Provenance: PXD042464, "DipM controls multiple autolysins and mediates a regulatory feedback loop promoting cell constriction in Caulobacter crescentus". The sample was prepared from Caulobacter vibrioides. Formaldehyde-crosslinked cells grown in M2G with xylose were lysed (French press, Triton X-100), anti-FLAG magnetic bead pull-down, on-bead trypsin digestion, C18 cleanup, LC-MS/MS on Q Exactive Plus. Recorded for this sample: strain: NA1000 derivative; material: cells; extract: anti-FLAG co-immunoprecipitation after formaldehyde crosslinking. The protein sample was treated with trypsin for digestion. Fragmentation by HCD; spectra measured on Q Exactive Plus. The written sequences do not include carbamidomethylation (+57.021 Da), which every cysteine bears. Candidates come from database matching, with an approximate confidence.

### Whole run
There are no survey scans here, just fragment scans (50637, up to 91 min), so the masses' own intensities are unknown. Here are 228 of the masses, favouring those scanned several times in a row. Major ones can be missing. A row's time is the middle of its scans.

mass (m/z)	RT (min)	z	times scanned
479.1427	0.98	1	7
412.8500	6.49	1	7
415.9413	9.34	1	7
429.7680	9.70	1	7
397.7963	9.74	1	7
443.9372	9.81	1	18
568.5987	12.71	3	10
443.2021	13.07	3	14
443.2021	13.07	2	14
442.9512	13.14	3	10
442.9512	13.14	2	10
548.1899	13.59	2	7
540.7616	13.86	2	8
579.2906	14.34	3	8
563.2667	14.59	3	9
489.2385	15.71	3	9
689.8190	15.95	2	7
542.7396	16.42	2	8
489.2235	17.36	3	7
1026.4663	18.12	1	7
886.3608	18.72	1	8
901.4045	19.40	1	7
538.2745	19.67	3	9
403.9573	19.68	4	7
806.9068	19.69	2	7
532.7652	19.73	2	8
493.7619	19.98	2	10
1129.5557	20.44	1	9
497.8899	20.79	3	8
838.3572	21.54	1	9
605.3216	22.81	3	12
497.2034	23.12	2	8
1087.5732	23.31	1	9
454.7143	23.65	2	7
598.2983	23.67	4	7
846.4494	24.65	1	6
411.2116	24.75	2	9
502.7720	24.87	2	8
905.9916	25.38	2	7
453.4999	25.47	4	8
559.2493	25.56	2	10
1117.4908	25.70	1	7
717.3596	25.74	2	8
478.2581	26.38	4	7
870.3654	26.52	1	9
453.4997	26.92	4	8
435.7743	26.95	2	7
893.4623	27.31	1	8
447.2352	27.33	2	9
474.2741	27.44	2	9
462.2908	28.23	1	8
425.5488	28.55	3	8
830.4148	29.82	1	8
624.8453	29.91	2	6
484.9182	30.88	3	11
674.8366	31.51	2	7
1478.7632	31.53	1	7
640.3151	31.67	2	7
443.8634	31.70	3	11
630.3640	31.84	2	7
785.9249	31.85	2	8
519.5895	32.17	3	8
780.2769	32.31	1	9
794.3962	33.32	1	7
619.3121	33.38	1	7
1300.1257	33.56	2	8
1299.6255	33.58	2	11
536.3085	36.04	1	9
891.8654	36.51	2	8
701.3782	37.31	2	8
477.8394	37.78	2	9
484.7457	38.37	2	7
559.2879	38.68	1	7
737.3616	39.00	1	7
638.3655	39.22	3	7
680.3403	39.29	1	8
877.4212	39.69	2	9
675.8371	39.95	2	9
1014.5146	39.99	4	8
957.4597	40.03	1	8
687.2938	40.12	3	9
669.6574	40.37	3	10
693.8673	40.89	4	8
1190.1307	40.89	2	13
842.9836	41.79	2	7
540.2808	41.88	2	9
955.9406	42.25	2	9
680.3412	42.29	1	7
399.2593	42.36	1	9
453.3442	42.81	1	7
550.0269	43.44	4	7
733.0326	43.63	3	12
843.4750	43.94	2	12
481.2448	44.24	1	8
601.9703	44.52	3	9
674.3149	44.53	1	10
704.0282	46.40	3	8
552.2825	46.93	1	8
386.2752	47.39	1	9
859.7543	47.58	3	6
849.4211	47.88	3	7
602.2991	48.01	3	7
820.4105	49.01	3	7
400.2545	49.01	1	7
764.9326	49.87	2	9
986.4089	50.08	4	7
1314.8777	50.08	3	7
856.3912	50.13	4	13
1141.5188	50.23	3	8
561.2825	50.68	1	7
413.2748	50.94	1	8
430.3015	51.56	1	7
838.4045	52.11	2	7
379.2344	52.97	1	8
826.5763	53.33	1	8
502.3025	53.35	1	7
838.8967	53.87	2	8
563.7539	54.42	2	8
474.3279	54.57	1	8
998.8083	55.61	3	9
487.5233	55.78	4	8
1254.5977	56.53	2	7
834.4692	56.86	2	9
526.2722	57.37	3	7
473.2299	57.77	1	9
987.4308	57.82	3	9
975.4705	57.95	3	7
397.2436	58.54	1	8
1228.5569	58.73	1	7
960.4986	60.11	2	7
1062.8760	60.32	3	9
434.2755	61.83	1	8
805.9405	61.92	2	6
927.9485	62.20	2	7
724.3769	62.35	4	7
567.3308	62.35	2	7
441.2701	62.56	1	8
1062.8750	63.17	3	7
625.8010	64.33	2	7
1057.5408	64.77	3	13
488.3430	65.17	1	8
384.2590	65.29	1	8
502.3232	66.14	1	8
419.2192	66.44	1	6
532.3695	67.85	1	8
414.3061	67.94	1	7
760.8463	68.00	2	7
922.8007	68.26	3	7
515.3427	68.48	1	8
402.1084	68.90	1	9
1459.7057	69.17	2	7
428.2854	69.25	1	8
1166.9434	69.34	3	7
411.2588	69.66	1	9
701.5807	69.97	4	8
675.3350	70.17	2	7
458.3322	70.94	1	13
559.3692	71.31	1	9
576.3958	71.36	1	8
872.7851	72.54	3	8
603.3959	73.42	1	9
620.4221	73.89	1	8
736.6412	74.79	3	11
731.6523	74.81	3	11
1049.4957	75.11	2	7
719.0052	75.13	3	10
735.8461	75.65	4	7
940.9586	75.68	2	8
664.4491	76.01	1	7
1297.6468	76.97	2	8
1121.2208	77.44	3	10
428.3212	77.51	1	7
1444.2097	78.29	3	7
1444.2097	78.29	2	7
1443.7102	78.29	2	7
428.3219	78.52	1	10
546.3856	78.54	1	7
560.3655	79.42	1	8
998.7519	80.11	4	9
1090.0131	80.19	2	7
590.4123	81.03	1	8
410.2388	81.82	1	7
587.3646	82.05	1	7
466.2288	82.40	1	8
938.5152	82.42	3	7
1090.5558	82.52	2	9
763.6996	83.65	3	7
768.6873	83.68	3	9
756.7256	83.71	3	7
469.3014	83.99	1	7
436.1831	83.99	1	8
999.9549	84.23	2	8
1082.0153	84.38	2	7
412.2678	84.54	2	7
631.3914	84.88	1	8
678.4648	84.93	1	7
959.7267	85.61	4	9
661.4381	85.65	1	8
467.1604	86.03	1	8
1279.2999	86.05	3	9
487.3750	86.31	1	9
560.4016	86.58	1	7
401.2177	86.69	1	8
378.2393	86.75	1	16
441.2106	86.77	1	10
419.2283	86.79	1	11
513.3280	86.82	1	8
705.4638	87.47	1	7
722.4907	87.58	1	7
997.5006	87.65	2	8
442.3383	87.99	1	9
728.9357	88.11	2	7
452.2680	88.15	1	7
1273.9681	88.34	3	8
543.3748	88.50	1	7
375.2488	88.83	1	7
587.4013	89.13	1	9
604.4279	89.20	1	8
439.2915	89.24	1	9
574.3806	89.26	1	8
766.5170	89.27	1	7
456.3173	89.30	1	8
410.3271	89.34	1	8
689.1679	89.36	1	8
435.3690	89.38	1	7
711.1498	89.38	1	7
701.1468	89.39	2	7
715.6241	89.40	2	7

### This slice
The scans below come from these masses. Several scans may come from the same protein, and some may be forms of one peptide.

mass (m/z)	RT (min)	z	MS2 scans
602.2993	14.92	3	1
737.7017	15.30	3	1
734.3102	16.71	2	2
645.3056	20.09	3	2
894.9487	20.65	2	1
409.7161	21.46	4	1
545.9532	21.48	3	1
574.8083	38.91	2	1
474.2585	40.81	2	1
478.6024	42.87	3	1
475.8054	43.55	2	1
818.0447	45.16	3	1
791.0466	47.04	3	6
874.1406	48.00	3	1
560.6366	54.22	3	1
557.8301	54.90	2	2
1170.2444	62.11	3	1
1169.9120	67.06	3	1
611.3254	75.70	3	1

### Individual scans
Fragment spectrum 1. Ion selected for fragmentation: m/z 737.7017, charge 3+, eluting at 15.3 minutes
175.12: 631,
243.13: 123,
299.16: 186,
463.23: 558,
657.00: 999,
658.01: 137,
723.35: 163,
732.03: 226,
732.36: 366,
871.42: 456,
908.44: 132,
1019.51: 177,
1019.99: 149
Top candidate: LEARPTATMSVEAQERHER
Reliability: fairly high, 90%
Protein: RNA polymerase-binding transcription factor DksA (dksA, B8H0C0)
Fragment annotation:
175.12: 631 y1,
243.13: 123 b2,
299.16: 186 y4 2+,
463.23: 558 y7 2+,
657.00: 999 y17 3+,
658.01: 137 none,
723.35: 163 none,
732.03: 226 precursor-NH3 3+,
732.36: 366 precursor-NH3 3+ iso1,
871.42: 456 y15 2+,
908.44: 132 y7-NH3,
1019.51: 177 none,
1019.99: 149 none

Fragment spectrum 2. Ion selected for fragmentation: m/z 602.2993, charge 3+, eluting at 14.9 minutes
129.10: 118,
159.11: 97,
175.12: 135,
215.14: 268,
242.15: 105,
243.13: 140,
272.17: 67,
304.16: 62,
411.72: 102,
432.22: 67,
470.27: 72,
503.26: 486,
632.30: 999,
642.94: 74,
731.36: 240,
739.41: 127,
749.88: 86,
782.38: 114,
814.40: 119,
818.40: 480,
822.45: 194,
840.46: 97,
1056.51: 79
Top candidate: LEARPTATM[Oxidation]SVEAQER
Reliability: high, 99%
Protein: RNA polymerase-binding transcription factor DksA (dksA, B8H0C0)
Fragment annotation:
129.10: 118 none,
159.11: 97 none,
175.12: 135 y1,
215.14: 268 a2,
242.15: 105 none,
243.13: 140 b2,
272.17: 67 none,
304.16: 62 y2,
411.72: 102 b8-H2O 2+,
432.22: 67 y3,
470.27: 72 b4,
503.26: 486 y4,
632.30: 999 y5,
642.94: 74 none,
731.36: 240 y6,
739.41: 127 b7,
749.88: 86 none,
782.38: 114 none,
814.40: 119 none,
818.40: 480 y7,
822.45: 194 b8-H2O,
840.46: 97 b8,
1056.51: 79 b10-H2O

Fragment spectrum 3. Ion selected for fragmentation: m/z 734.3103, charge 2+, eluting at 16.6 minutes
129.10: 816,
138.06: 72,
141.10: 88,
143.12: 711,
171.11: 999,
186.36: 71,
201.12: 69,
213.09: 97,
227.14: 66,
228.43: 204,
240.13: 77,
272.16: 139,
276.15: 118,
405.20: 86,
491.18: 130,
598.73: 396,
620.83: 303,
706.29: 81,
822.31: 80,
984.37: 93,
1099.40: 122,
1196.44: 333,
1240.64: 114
Top candidate: AVTPDYDADDEKE
Reliability: high, 99%
Protein: TIGR02300 family protein (CCNA_03705, A0A0H3CDT2)
Fragment annotation:
129.10: 816 none,
138.06: 72 none,
141.10: 88 none,
143.12: 711 a2,
171.11: 999 b2,
186.36: 71 none,
201.12: 69 internal VT,
213.09: 97 internal PD,
227.14: 66 none,
228.43: 204 none,
240.13: 77 none,
272.16: 139 b3,
276.15: 118 y2,
405.20: 86 y3,
491.18: 130 internal PDYD,
598.73: 396 y10 2+,
620.83: 303 none,
706.29: 81 y6,
822.31: 80 none,
984.37: 93 y8,
1099.40: 122 y9,
1196.44: 333 y10,
1240.64: 114 none

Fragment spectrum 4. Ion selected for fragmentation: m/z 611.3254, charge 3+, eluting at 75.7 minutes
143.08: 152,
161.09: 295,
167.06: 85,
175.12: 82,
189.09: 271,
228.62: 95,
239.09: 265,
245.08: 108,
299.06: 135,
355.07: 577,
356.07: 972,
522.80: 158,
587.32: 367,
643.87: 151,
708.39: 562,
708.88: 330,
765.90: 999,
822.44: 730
Top candidate: STLDELEVMLAEIGRR
Reliability: fairly high, 90%
Protein: Polar localization protein TipN (tipN, A0A0H3C899)
Fragment annotation:
143.08: 152 none,
161.09: 295 a2,
167.06: 85 none,
175.12: 82 y1,
189.09: 271 b2,
228.62: 95 none,
239.09: 265 none,
245.08: 108 internal DE,
299.06: 135 none,
355.07: 577 none,
356.07: 972 none,
522.80: 158 y9 2+,
587.32: 367 y10 2+,
643.87: 151 y11 2+,
708.39: 562 y12 2+,
708.88: 330 none,
765.90: 999 y13 2+,
822.44: 730 y14 2+

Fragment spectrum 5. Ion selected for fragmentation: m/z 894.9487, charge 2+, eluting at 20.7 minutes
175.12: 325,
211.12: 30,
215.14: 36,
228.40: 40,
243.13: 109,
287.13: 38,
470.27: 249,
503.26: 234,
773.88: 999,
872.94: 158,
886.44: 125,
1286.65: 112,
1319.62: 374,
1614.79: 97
Relative to scan 2, the neutral mass is about 15.99 Da lighter. Shared peaks include that scan's b2, b4, y1 and y4.
Top candidate: LEARPTATMSVEAQER
Reliability: fairly high, 90%
Protein: RNA polymerase-binding transcription factor DksA (dksA, B8H0C0)
Fragment annotation:
175.12: 325 y1,
211.12: 30 none,
215.14: 36 a2,
228.40: 40 none,
243.13: 109 b2,
287.13: 38 y2-NH3,
470.27: 249 b4,
503.26: 234 y4,
773.88: 999 y14 2+,
872.94: 158 none,
886.44: 125 precursor-NH3 2+,
1286.65: 112 b12,
1319.62: 374 y12,
1614.79: 97 b15

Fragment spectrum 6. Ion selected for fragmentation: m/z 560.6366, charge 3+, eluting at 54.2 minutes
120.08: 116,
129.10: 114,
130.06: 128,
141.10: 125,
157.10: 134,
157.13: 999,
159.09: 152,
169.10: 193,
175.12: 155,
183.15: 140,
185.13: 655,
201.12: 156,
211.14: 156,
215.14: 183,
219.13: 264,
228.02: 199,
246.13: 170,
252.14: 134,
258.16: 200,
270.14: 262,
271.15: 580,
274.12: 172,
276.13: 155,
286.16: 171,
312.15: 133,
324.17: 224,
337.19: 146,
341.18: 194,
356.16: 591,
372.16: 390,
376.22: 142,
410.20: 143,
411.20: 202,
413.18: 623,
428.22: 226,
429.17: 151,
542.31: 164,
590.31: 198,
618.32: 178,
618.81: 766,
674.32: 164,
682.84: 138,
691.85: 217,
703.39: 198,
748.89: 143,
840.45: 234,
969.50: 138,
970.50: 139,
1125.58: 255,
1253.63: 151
Top candidate: IAIEQGVEHLMNAVR
Reliability: high, 99%
Protein: Polar localization protein TipN (tipN, A0A0H3C899)
Fragment annotation:
120.08: 116 none,
129.10: 114 none,
130.06: 128 none,
141.10: 125 none,
157.10: 134 none,
157.13: 999 a2,
159.09: 152 none,
169.10: 193 none,
175.12: 155 y1,
183.15: 140 none,
185.13: 655 b2,
201.12: 156 none,
211.14: 156 none,
215.14: 183 none,
219.13: 264 none,
228.02: 199 none,
246.13: 170 none,
252.14: 134 none,
258.16: 200 none,
270.14: 262 none,
271.15: 580 none,
274.12: 172 none,
276.13: 155 none,
286.16: 171 none,
312.15: 133 none,
324.17: 224 none,
337.19: 146 none,
341.18: 194 none,
356.16: 591 none,
372.16: 390 none,
376.22: 142 none,
410.20: 143 none,
411.20: 202 none,
413.18: 623 none,
428.22: 226 internal IEQG,
429.17: 151 none,
542.31: 164 none,
590.31: 198 y5,
618.32: 178 y11-H2O 2+,
618.81: 766 y11-NH3 2+,
674.32: 164 none,
682.84: 138 y12-H2O 2+,
691.85: 217 y12 2+,
703.39: 198 y6,
748.89: 143 none,
840.45: 234 b8,
969.50: 138 y8,
970.50: 139 y8 iso1,
1125.58: 255 y10,
1253.63: 151 y11

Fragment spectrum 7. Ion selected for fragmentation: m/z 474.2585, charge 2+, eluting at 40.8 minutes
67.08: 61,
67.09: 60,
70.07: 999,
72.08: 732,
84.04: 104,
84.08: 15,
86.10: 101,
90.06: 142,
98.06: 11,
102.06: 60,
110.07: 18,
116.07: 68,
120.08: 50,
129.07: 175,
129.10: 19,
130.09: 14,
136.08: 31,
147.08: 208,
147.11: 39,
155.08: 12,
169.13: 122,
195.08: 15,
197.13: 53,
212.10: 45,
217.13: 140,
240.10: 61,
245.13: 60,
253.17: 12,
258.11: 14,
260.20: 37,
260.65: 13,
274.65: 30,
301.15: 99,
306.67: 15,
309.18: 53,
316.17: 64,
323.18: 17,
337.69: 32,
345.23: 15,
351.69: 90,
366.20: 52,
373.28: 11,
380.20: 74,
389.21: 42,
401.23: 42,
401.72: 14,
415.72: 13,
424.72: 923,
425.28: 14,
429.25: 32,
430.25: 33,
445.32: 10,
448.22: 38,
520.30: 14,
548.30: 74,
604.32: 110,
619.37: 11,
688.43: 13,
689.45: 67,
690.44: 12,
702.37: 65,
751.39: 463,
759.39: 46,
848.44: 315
Top candidate: VPFRFPGGA
Reliability: high, 99%
Protein: Uncharacterized protein (CCNA_00438, A0A0H3C5W5)
Fragment annotation:
67.08: 61 none,
67.09: 60 none,
70.07: 999 Imm-P,
72.08: 732 Imm-V,
84.04: 104 none,
84.08: 15 none,
86.10: 101 none,
90.06: 142 y1,
98.06: 11 none,
102.06: 60 none,
110.07: 18 none,
116.07: 68 none,
120.08: 50 Imm-F,
129.07: 175 y2-H2O,
129.10: 19 none,
130.09: 14 none,
136.08: 31 none,
147.08: 208 y2,
147.11: 39 none,
155.08: 12 internal PG,
169.13: 122 a2,
195.08: 15 none,
197.13: 53 b2,
212.10: 45 internal PGG,
217.13: 140 internal PF-CO,
240.10: 61 none,
245.13: 60 internal PF,
253.17: 12 none,
258.11: 14 none,
260.20: 37 none,
260.65: 13 none,
274.65: 30 none,
301.15: 99 y4,
306.67: 15 none,
309.18: 53 none,
316.17: 64 none,
323.18: 17 none,
337.69: 32 none,
345.23: 15 none,
351.69: 90 none,
366.20: 52 none,
373.28: 11 none,
380.20: 74 none,
389.21: 42 none,
401.23: 42 internal PFR,
401.72: 14 none,
415.72: 13 none,
424.72: 923 y8 2+,
425.28: 14 none,
429.25: 32 none,
430.25: 33 none,
445.32: 10 none,
448.22: 38 y5,
520.30: 14 none,
548.30: 74 internal PFRF,
604.32: 110 y6,
619.37: 11 none,
688.43: 13 none,
689.45: 67 none,
690.44: 12 none,
702.37: 65 internal PFRFPG,
751.39: 463 y7,
759.39: 46 none,
848.44: 315 y8

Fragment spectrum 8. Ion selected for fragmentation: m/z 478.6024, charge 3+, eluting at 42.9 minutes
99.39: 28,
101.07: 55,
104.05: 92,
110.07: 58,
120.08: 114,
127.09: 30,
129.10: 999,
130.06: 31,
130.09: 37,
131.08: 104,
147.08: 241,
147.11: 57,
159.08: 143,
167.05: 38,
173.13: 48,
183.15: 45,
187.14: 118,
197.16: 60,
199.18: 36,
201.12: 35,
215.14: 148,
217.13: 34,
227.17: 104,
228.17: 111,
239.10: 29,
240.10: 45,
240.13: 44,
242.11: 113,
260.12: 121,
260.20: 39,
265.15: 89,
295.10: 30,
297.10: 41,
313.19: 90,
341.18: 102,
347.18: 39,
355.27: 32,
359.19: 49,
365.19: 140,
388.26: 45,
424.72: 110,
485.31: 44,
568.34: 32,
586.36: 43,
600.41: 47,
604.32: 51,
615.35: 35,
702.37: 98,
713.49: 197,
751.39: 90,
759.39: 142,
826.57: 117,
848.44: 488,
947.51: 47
Relative to scan 7, this peptide measures about 486.28 Da heavier. Recurring here: that scan's y2, y6, y7, y8 and y8 2+.
Top candidate: TGTVKVPFRFPGGA
Reliability: high, 99%
Protein: Uncharacterized protein (CCNA_00438, A0A0H3C5W5)
Fragment annotation:
99.39: 28 none,
101.07: 55 none,
104.05: 92 none,
110.07: 58 none,
120.08: 114 Imm-F,
127.09: 30 none,
129.10: 999 none,
130.06: 31 none,
130.09: 37 none,
131.08: 104 a2,
147.08: 241 y2,
147.11: 57 none,
159.08: 143 b2,
167.05: 38 none,
173.13: 48 none,
183.15: 45 none,
187.14: 118 none,
197.16: 60 none,
199.18: 36 none,
201.12: 35 none,
215.14: 148 none,
217.13: 34 none,
227.17: 104 none,
228.17: 111 none,
239.10: 29 none,
240.10: 45 none,
240.13: 44 none,
242.11: 113 b3-H2O,
260.12: 121 b3,
260.20: 39 none,
265.15: 89 none,
295.10: 30 none,
297.10: 41 none,
313.19: 90 none,
341.18: 102 b4-H2O,
347.18: 39 none,
355.27: 32 none,
359.19: 49 b4,
365.19: 140 none,
388.26: 45 none,
424.72: 110 y8 2+,
485.31: 44 none,
568.34: 32 b6-H2O,
586.36: 43 b6,
600.41: 47 none,
604.32: 51 y6,
615.35: 35 none,
702.37: 98 internal PFRFPG,
713.49: 197 none,
751.39: 90 y7,
759.39: 142 none,
826.57: 117 none,
848.44: 488 y8,
947.51: 47 y9

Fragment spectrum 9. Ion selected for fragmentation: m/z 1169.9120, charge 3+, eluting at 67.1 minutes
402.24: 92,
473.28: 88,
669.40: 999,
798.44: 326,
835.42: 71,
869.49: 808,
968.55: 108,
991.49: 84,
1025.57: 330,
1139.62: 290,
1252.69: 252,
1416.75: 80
Top candidate: TTLNELYGVSLNSDQEAQEYLNGVAEPVANIR
Reliability: fairly high, 90%
Protein: UDP-galactopyranose mutase (CCNA_00465, A0A0H3C4Q9)
Fragment annotation:
402.24: 92 y3,
473.28: 88 y4,
669.40: 999 y6,
798.44: 326 y7,
835.42: 71 b7,
869.49: 808 y8,
968.55: 108 y9,
991.49: 84 b9,
1025.57: 330 y10,
1139.62: 290 y11,
1252.69: 252 y12,
1416.75: 80 none

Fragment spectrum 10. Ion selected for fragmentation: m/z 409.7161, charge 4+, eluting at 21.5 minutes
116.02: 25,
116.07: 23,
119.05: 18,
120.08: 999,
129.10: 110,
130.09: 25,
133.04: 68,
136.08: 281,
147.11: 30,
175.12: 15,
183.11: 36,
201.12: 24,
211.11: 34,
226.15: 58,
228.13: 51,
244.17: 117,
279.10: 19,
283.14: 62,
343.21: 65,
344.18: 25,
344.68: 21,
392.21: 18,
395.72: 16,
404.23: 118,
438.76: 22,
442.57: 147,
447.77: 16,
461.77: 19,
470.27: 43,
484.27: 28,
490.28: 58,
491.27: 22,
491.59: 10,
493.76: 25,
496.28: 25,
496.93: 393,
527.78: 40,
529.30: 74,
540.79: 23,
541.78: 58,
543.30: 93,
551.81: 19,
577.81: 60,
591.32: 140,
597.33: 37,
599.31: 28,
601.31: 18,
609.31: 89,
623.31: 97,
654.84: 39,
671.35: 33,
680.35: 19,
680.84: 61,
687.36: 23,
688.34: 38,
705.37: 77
Top candidate: FYDLNRRPAVCPK
Reliability: high, 98%
Protein: TIGR02300 family protein (CCNA_03705, A0A0H3CDT2)
Fragment annotation:
116.02: 25 none,
116.07: 23 none,
119.05: 18 none,
120.08: 999 Imm-F,
129.10: 110 y1-H2O,
130.09: 25 y1-NH3,
133.04: 68 Imm-C(cam),
136.08: 281 Imm-Y,
147.11: 30 y1,
175.12: 15 none,
183.11: 36 none,
201.12: 24 none,
211.11: 34 none,
226.15: 58 y2-H2O,
228.13: 51 internal LN,
244.17: 117 y2,
279.10: 19 internal YD,
283.14: 62 a2,
343.21: 65 none,
344.18: 25 none,
344.68: 21 none,
392.21: 18 none,
395.72: 16 none,
404.23: 118 y10 3+,
438.76: 22 none,
442.57: 147 y11 3+,
447.77: 16 none,
461.77: 19 none,
470.27: 43 none,
484.27: 28 none,
490.28: 58 none,
491.27: 22 none,
491.59: 10 none,
493.76: 25 none,
496.28: 25 none,
496.93: 393 y12 3+,
527.78: 40 none,
529.30: 74 none,
540.79: 23 y9-NH3 2+,
541.78: 58 none,
543.30: 93 none,
551.81: 19 none,
577.81: 60 none,
591.32: 140 none,
597.33: 37 y10-NH3 2+,
599.31: 28 none,
601.31: 18 none,
609.31: 89 none,
623.31: 97 none,
654.84: 39 y11-NH3 2+,
671.35: 33 y6,
680.35: 19 none,
680.84: 61 none,
687.36: 23 none,
688.34: 38 none,
705.37: 77 none

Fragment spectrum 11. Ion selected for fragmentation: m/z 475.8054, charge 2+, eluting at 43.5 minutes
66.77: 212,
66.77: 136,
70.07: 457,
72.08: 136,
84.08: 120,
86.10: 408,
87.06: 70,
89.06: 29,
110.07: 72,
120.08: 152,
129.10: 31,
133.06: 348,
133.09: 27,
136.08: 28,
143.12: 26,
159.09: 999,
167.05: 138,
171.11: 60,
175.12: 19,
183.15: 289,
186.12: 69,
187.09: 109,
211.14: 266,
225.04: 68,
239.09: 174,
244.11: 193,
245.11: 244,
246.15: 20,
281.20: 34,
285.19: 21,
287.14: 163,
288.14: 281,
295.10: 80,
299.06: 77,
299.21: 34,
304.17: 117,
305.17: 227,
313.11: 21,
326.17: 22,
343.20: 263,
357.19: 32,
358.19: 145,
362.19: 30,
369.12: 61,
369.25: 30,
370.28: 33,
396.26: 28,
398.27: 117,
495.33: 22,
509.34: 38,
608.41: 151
Top candidate: GKLVPIPIN
Reliability: high, 99%
Protein: UDP-galactopyranose mutase (CCNA_00465, A0A0H3C4Q9)
Fragment annotation:
66.77: 212 none,
66.77: 136 none,
70.07: 457 Imm-P,
72.08: 136 Imm-V,
84.08: 120 Imm-K-NH3,
86.10: 408 Imm-L/I,
87.06: 70 Imm-N,
89.06: 29 none,
110.07: 72 none,
120.08: 152 none,
129.10: 31 none,
133.06: 348 y1,
133.09: 27 none,
136.08: 28 none,
143.12: 26 none,
159.09: 999 none,
167.05: 138 none,
171.11: 60 none,
175.12: 19 none,
183.15: 289 none,
186.12: 69 b2,
187.09: 109 none,
211.14: 266 none,
225.04: 68 none,
239.09: 174 none,
244.11: 193 none,
245.11: 244 none,
246.15: 20 y2,
281.20: 34 b3-H2O,
285.19: 21 none,
287.14: 163 none,
288.14: 281 none,
295.10: 80 none,
299.06: 77 none,
299.21: 34 b3,
304.17: 117 none,
305.17: 227 none,
313.11: 21 none,
326.17: 22 y3-NH3,
343.20: 263 y3,
357.19: 32 none,
358.19: 145 none,
362.19: 30 none,
369.12: 61 none,
369.25: 30 none,
370.28: 33 none,
396.26: 28 none,
398.27: 117 b4,
495.33: 22 b5,
509.34: 38 none,
608.41: 151 b6

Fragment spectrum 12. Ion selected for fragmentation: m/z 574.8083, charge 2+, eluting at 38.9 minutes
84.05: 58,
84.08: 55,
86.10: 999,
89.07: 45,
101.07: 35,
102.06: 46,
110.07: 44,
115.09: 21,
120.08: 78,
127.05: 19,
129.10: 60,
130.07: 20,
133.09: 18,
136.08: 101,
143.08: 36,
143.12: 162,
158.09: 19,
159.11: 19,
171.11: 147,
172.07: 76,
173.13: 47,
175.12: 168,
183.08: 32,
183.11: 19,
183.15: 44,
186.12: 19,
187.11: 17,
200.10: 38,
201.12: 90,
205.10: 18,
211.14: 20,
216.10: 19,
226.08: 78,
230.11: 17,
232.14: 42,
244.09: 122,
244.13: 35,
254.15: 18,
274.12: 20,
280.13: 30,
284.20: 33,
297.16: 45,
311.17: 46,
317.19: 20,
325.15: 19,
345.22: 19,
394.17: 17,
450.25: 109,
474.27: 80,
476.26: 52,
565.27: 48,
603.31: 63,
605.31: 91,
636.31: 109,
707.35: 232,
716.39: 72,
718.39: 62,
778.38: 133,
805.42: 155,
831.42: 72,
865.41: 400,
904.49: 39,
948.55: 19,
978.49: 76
Top candidate: GLISAAADQFR
Reliability: high, 99%
Protein: Polar localization protein TipN (tipN, A0A0H3C899)
Fragment annotation:
84.05: 58 Imm-Q-NH3,
84.08: 55 none,
86.10: 999 Imm-L/I,
89.07: 45 none,
101.07: 35 Imm-Q,
102.06: 46 none,
110.07: 44 none,
115.09: 21 internal AA-CO,
120.08: 78 Imm-F,
127.05: 19 none,
129.10: 60 none,
130.07: 20 none,
133.09: 18 none,
136.08: 101 none,
143.08: 36 internal AA,
143.12: 162 a2,
158.09: 19 y1-NH3,
159.11: 19 none,
171.11: 147 b2,
172.07: 76 none,
173.13: 47 internal IS-CO,
175.12: 168 y1,
183.08: 32 none,
183.11: 19 internal IS-H2O,
183.15: 44 none,
186.12: 19 none,
187.11: 17 none,
200.10: 38 none,
201.12: 90 internal IS,
205.10: 18 none,
211.14: 20 none,
216.10: 19 internal DQ-CO,
226.08: 78 none,
230.11: 17 internal SAA,
232.14: 42 none,
244.09: 122 internal DQ,
244.13: 35 none,
254.15: 18 none,
274.12: 20 none,
280.13: 30 none,
284.20: 33 b3,
297.16: 45 none,
311.17: 46 none,
317.19: 20 none,
325.15: 19 none,
345.22: 19 none,
394.17: 17 none,
450.25: 109 y3,
474.27: 80 none,
476.26: 52 none,
565.27: 48 y4,
603.31: 63 none,
605.31: 91 none,
636.31: 109 y5,
707.35: 232 y6,
716.39: 72 none,
718.39: 62 none,
778.38: 133 y7,
805.42: 155 none,
831.42: 72 none,
865.41: 400 y8,
904.49: 39 none,
948.55: 19 none,
978.49: 76 y9

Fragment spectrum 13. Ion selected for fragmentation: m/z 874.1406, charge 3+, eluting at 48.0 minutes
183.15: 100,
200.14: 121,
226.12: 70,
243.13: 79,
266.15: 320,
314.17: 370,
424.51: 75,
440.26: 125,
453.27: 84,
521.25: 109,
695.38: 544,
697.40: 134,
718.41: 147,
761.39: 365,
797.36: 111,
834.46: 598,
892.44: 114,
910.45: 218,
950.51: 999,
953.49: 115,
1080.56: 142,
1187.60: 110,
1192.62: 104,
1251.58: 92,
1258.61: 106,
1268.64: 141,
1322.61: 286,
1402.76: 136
Top candidate: VANSLAATPQPPAPILEPSAPSAPPAR
Reliability: low, 60%
Other candidates: something else (low, 40%)
Protein: Polar localization protein TipN (tipN, A0A0H3C899), if the peptide is right
Fragment annotation:
183.15: 100 none,
200.14: 121 none,
226.12: 70 internal PQ,
243.13: 79 none,
266.15: 320 internal PPA,
314.17: 370 none,
424.51: 75 none,
440.26: 125 y4,
453.27: 84 internal PILE,
521.25: 109 none,
695.38: 544 y7,
697.40: 134 none,
718.41: 147 none,
761.39: 365 none,
797.36: 111 none,
834.46: 598 y17 2+,
892.44: 114 none,
910.45: 218 none,
950.51: 999 y10,
953.49: 115 none,
1080.56: 142 none,
1187.60: 110 none,
1192.62: 104 none,
1251.58: 92 none,
1258.61: 106 none,
1268.64: 141 none,
1322.61: 286 none,
1402.76: 136 y14
Likely co-fragmented peptide: EIAIAETEMPGLM[Oxidation]ATR, charge 2, m/z 874.93; its peaks: 243.13 [b2], 314.17 [b3], 761.39 [y7], 892.44 [y8], 1251.58 [y11], 1322.61 [y12]

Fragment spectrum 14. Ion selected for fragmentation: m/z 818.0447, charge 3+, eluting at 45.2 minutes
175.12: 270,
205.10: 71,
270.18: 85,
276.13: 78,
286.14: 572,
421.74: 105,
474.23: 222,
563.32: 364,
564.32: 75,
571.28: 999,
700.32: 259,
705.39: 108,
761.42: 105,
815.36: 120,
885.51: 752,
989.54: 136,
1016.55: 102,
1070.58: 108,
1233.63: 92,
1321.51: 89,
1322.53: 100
Top candidate: AAPPPSALPTVEFDDEDEPPSDR
Reliability: fairly high, 90%
Protein: Polar localization protein TipN (tipN, A0A0H3C899)
Fragment annotation:
175.12: 270 y1,
205.10: 71 none,
270.18: 85 none,
276.13: 78 none,
286.14: 572 y5 2+,
421.74: 105 none,
474.23: 222 y4,
563.32: 364 internal PPPSAL,
564.32: 75 none,
571.28: 999 y5,
700.32: 259 y6,
705.39: 108 b8,
761.42: 105 none,
815.36: 120 y7,
885.51: 752 none,
989.54: 136 none,
1016.55: 102 none,
1070.58: 108 none,
1233.63: 92 none,
1321.51: 89 y11,
1322.53: 100 y11 iso1

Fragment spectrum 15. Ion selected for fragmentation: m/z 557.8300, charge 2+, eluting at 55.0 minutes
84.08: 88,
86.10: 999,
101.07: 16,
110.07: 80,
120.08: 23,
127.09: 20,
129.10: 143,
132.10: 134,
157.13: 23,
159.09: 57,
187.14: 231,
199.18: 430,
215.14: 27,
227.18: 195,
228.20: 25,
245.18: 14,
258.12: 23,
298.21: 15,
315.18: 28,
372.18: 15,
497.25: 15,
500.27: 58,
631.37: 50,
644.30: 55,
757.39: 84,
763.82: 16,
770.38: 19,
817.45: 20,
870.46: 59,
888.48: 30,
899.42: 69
Top candidate: LLAWKEEIL
Reliability: high, 99%
Protein: RNA polymerase-binding transcription factor DksA (dksA, B8H0C0)
Fragment annotation:
84.08: 88 Imm-K-NH3,
86.10: 999 Imm-L/I,
101.07: 16 none,
110.07: 80 none,
120.08: 23 none,
127.09: 20 none,
129.10: 143 none,
132.10: 134 y1,
157.13: 23 none,
159.09: 57 Imm-W,
187.14: 231 none,
199.18: 430 a2,
215.14: 27 none,
227.18: 195 b2,
228.20: 25 none,
245.18: 14 y2,
258.12: 23 internal AW,
298.21: 15 b3,
315.18: 28 internal WK,
372.18: 15 internal EEI,
497.25: 15 none,
500.27: 58 internal KEEI,
631.37: 50 y5,
644.30: 55 none,
757.39: 84 none,
763.82: 16 none,
770.38: 19 none,
817.45: 20 y6,
870.46: 59 b7,
888.48: 30 y7,
899.42: 69 none

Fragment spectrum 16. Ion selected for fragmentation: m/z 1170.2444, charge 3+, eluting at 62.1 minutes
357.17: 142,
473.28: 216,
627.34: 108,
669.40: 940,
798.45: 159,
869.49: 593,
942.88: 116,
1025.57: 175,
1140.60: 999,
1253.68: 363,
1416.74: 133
Compared with scan 9, this peptide measures about 1.00 Da heavier. Recurring here: that scan's y4, y6, y7, y8 and y10. Moved by the same mass: scan 9's y11 to 1140.60, y12 to 1253.68.
Top candidate: TTLNELYGVSLNSDQEAQEYLN[Deamidated]GVAEPVANIR
Reliability: fairly high, 90%
Protein: UDP-galactopyranose mutase (CCNA_00465, A0A0H3C4Q9)
Fragment annotation:
357.17: 142 internal LNE,
473.28: 216 y4,
627.34: 108 y12 2+,
669.40: 940 y6,
798.45: 159 y7,
869.49: 593 y8,
942.88: 116 none,
1025.57: 175 y10,
1140.60: 999 y11,
1253.68: 363 y12,
1416.74: 133 y13

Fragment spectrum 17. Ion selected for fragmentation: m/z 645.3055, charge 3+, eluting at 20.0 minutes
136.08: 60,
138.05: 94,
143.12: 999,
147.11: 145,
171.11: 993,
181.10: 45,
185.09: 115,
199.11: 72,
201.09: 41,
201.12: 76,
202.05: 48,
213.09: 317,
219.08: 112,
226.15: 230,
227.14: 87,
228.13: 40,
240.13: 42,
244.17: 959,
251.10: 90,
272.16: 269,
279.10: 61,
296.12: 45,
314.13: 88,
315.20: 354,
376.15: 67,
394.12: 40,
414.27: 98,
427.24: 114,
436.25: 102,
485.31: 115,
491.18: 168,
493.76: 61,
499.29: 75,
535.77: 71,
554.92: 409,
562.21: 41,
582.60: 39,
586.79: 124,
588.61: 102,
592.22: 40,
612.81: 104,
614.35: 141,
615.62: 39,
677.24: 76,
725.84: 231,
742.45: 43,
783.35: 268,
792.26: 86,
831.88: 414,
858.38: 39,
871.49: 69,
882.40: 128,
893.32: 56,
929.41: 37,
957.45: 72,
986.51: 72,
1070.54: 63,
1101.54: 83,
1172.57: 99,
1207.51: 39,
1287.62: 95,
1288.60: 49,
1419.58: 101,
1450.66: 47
Relative to scan 3, this peptide measures about 466.29 Da heavier. Shared peaks include scan 3's b2 and b3. Moved by the same mass, divided by the ion's charge: scan 3's y2 to 742.45 (y7 here), y3 to 871.49 (y8 here), y6 to 1172.57 (y11 here), y8 to 1450.66 (y13 here), y10 2+ to 831.88 (y15 2+ here).
Top candidate: AVTPDYDADDEKEAVAPK
Reliability: high, 99%
Protein: TIGR02300 family protein (CCNA_03705, A0A0H3CDT2)
Fragment annotation:
136.08: 60 Imm-Y,
138.05: 94 none,
143.12: 999 a2,
147.11: 145 y1,
171.11: 993 b2,
181.10: 45 internal TP-H2O,
185.09: 115 internal PD-CO,
199.11: 72 internal TP,
201.09: 41 internal EA,
201.12: 76 internal VT,
202.05: 48 none,
213.09: 317 internal PD,
219.08: 112 none,
226.15: 230 y2-H2O,
227.14: 87 y2-NH3,
228.13: 40 none,
240.13: 42 none,
244.17: 959 y2,
251.10: 90 internal DY-CO,
272.16: 269 b3,
279.10: 61 internal DY,
296.12: 45 internal TPD-H2O,
314.13: 88 internal TPD,
315.20: 354 y3,
376.15: 67 internal PDY,
394.12: 40 internal DYD,
414.27: 98 y4,
427.24: 114 y8-H2O 2+,
436.25: 102 y8 2+,
485.31: 115 y5,
491.18: 168 internal PDYD,
493.76: 61 y9 2+,
499.29: 75 none,
535.77: 71 none,
554.92: 409 y15 3+,
562.21: 41 none,
582.60: 39 none,
586.79: 124 y11 2+,
588.61: 102 y16 3+,
592.22: 40 none,
612.81: 104 none,
614.35: 141 y6,
615.62: 39 none,
677.24: 76 internal PDYDAD,
725.84: 231 y13 2+,
742.45: 43 y7,
783.35: 268 y14 2+,
792.26: 86 none,
831.88: 414 y15 2+,
858.38: 39 none,
871.49: 69 y8,
882.40: 128 y16 2+,
893.32: 56 none,
929.41: 37 none,
957.45: 72 none,
986.51: 72 y9,
1070.54: 63 none,
1101.54: 83 y10,
1172.57: 99 y11,
1207.51: 39 none,
1287.62: 95 y12,
1288.60: 49 none,
1419.58: 101 none,
1450.66: 47 y13

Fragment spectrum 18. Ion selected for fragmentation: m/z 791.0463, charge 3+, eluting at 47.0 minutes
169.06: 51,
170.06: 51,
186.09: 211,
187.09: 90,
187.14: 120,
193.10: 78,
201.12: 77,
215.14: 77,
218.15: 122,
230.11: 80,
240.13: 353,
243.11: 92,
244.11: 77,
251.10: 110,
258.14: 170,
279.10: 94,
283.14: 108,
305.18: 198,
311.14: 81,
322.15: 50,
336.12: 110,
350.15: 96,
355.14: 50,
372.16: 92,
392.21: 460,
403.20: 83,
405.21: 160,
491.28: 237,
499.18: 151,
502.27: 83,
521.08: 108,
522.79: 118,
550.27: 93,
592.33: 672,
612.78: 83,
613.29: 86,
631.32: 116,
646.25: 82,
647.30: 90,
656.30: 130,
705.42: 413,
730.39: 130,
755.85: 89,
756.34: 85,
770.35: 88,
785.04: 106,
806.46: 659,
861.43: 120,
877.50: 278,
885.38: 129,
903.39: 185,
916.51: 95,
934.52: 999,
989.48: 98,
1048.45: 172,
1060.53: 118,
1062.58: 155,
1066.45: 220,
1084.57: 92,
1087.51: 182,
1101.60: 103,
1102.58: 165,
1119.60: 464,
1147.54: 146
Top candidate: MEEARDIIEHSAQMVEQAGAR
Reliability: fairly high, 90%
Protein: Polar localization protein TipN (tipN, A0A0H3C899)
Fragment annotation:
169.06: 51 none,
170.06: 51 none,
186.09: 211 none,
187.09: 90 none,
187.14: 120 none,
193.10: 78 none,
201.12: 77 none,
215.14: 77 none,
218.15: 122 none,
230.11: 80 none,
240.13: 353 none,
243.11: 92 none,
244.11: 77 none,
251.10: 110 none,
258.14: 170 none,
279.10: 94 none,
283.14: 108 none,
305.18: 198 none,
311.14: 81 none,
322.15: 50 none,
336.12: 110 none,
350.15: 96 none,
355.14: 50 none,
372.16: 92 none,
392.21: 460 none,
403.20: 83 none,
405.21: 160 none,
491.28: 237 none,
499.18: 151 none,
502.27: 83 y5,
521.08: 108 none,
522.79: 118 none,
550.27: 93 none,
592.33: 672 none,
612.78: 83 b10 2+,
613.29: 86 b10 2+ iso1,
631.32: 116 y6,
646.25: 82 none,
647.30: 90 b11-H2O 2+,
656.30: 130 b11 2+,
705.42: 413 none,
730.39: 130 y7,
755.85: 89 b13 2+,
756.34: 85 none,
770.35: 88 none,
785.04: 106 precursor-H2O 3+,
806.46: 659 none,
861.43: 120 y8,
877.50: 278 none,
885.38: 129 none,
903.39: 185 none,
916.51: 95 none,
934.52: 999 none,
989.48: 98 y9,
1048.45: 172 none,
1060.53: 118 y10,
1062.58: 155 none,
1066.45: 220 none,
1084.57: 92 none,
1087.51: 182 b9,
1101.60: 103 none,
1102.58: 165 none,
1119.60: 464 none,
1147.54: 146 y11

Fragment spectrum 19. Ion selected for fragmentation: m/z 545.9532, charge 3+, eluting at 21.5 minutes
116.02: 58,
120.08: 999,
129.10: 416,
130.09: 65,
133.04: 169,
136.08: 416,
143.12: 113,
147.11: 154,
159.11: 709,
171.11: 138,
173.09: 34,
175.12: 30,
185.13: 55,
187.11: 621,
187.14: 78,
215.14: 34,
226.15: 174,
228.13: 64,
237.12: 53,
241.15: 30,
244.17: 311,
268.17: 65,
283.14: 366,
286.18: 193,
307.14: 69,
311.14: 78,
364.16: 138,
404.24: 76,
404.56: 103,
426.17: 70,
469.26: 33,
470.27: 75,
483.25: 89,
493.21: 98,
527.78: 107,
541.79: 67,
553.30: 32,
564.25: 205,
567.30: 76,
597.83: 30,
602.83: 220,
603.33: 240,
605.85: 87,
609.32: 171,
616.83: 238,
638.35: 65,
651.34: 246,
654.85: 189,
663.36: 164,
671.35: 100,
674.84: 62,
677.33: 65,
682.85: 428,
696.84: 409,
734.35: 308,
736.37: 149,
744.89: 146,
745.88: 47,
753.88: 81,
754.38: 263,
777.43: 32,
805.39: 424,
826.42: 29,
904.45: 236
The same neutral mass as scan 10, in a different charge state and at about the same time. The peaks in common include that scan's y1, y2, y6 and y10 3+.
Top candidate: FYDLNRRPAVCPK
Reliability: high, 99%
Protein: TIGR02300 family protein (CCNA_03705, A0A0H3CDT2)
Fragment annotation:
116.02: 58 none,
120.08: 999 Imm-F,
129.10: 416 y1-H2O,
130.09: 65 y1-NH3,
133.04: 169 Imm-C(cam),
136.08: 416 Imm-Y,
143.12: 113 none,
147.11: 154 y1,
159.11: 709 none,
171.11: 138 none,
173.09: 34 none,
175.12: 30 none,
185.13: 55 none,
187.11: 621 none,
187.14: 78 none,
215.14: 34 none,
226.15: 174 y2-H2O,
228.13: 64 none,
237.12: 53 none,
241.15: 30 none,
244.17: 311 y2,
268.17: 65 internal PAV,
283.14: 366 a2,
286.18: 193 none,
307.14: 69 none,
311.14: 78 b2,
364.16: 138 none,
404.24: 76 y10 3+,
404.56: 103 none,
426.17: 70 b3,
469.26: 33 none,
470.27: 75 none,
483.25: 89 b7 2+,
493.21: 98 none,
527.78: 107 none,
541.79: 67 none,
553.30: 32 none,
564.25: 205 none,
567.30: 76 b9 2+,
597.83: 30 none,
602.83: 220 none,
603.33: 240 none,
605.85: 87 y10 2+,
609.32: 171 none,
616.83: 238 b10 2+,
638.35: 65 none,
651.34: 246 none,
654.85: 189 y11-NH3 2+,
663.36: 164 y11 2+,
671.35: 100 y6,
674.84: 62 none,
677.33: 65 none,
682.85: 428 none,
696.84: 409 b11 2+,
734.35: 308 none,
736.37: 149 b12-H2O 2+,
744.89: 146 y12 2+,
745.88: 47 none,
753.88: 81 none,
754.38: 263 none,
777.43: 32 none,
805.39: 424 none,
826.42: 29 none,
904.45: 236 none

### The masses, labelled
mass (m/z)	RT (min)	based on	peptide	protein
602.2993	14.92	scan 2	LEARPTATM[Oxidation]SVEAQER	dksA
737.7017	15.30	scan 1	LEARPTATMSVEAQERHER	dksA
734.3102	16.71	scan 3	AVTPDYDADDEKE	TIGR02300 family protein (A0A0H3CDT2)
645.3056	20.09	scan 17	AVTPDYDADDEKEAVAPK	TIGR02300 family protein (A0A0H3CDT2)
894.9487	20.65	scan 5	LEARPTATMSVEAQER	dksA
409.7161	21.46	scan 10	FYDLNRRPAVCPK	TIGR02300 family protein (A0A0H3CDT2)
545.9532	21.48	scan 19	FYDLNRRPAVCPK	TIGR02300 family protein (A0A0H3CDT2)
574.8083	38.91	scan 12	GLISAAADQFR	tipN
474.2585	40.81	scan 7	VPFRFPGGA	Uncharacterized protein (A0A0H3C5W5)
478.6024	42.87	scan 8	TGTVKVPFRFPGGA	Uncharacterized protein (A0A0H3C5W5)
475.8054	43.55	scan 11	GKLVPIPIN	UDP-galactopyranose mutase (A0A0H3C4Q9)
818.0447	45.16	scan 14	AAPPPSALPTVEFDDEDEPPSDR	tipN
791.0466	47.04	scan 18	MEEARDIIEHSAQMVEQAGAR	tipN
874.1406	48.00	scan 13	VANSLAATPQPPAPILEPSAPSAPPAR (uncertain)	tipN, if the peptide is right
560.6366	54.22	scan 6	IAIEQGVEHLMNAVR	tipN
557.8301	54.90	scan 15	LLAWKEEIL	dksA
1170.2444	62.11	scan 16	TTLNELYGVSLNSDQEAQEYLN[Deamidated]GVAEPVANIR	UDP-galactopyranose mutase (A0A0H3C4Q9)
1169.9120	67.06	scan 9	TTLNELYGVSLNSDQEAQEYLNGVAEPVANIR	UDP-galactopyranose mutase (A0A0H3C4Q9)
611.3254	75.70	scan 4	STLDELEVMLAEIGRR	tipN

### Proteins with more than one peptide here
- Scans 1, 2, 5 and 15: 3 peptides of RNA polymerase-binding transcription factor DksA (dksA, B8H0C0). These scans cover residues 34-42 and 116-134 of its 142 residues.
- Scans 3, 10, 17 and 19: 3 peptides of TIGR02300 family protein (CCNA_03705, A0A0H3CDT2). These scans cover residues 19-31 and 51-68 of its 156 residues.
- Scans 4, 6, 12, 14 and 18: 5 peptides of Polar localization protein TipN (tipN, A0A0H3C899). These scans cover residues 451-461, 551-571, 585-600, 617-631 and 686-708 of its 882 residues. Scan 13 may belong here too.
- Scans 7 and 8: 2 peptides of Uncharacterized protein (CCNA_00438, A0A0H3C5W5). These scans cover residues 90-103 of its 103 residues.
- Scans 9, 11 and 16: 2 peptides of UDP-galactopyranose mutase (CCNA_00465, A0A0H3C4Q9). These scans cover residues 95-103 and 105-136 of its 370 residues.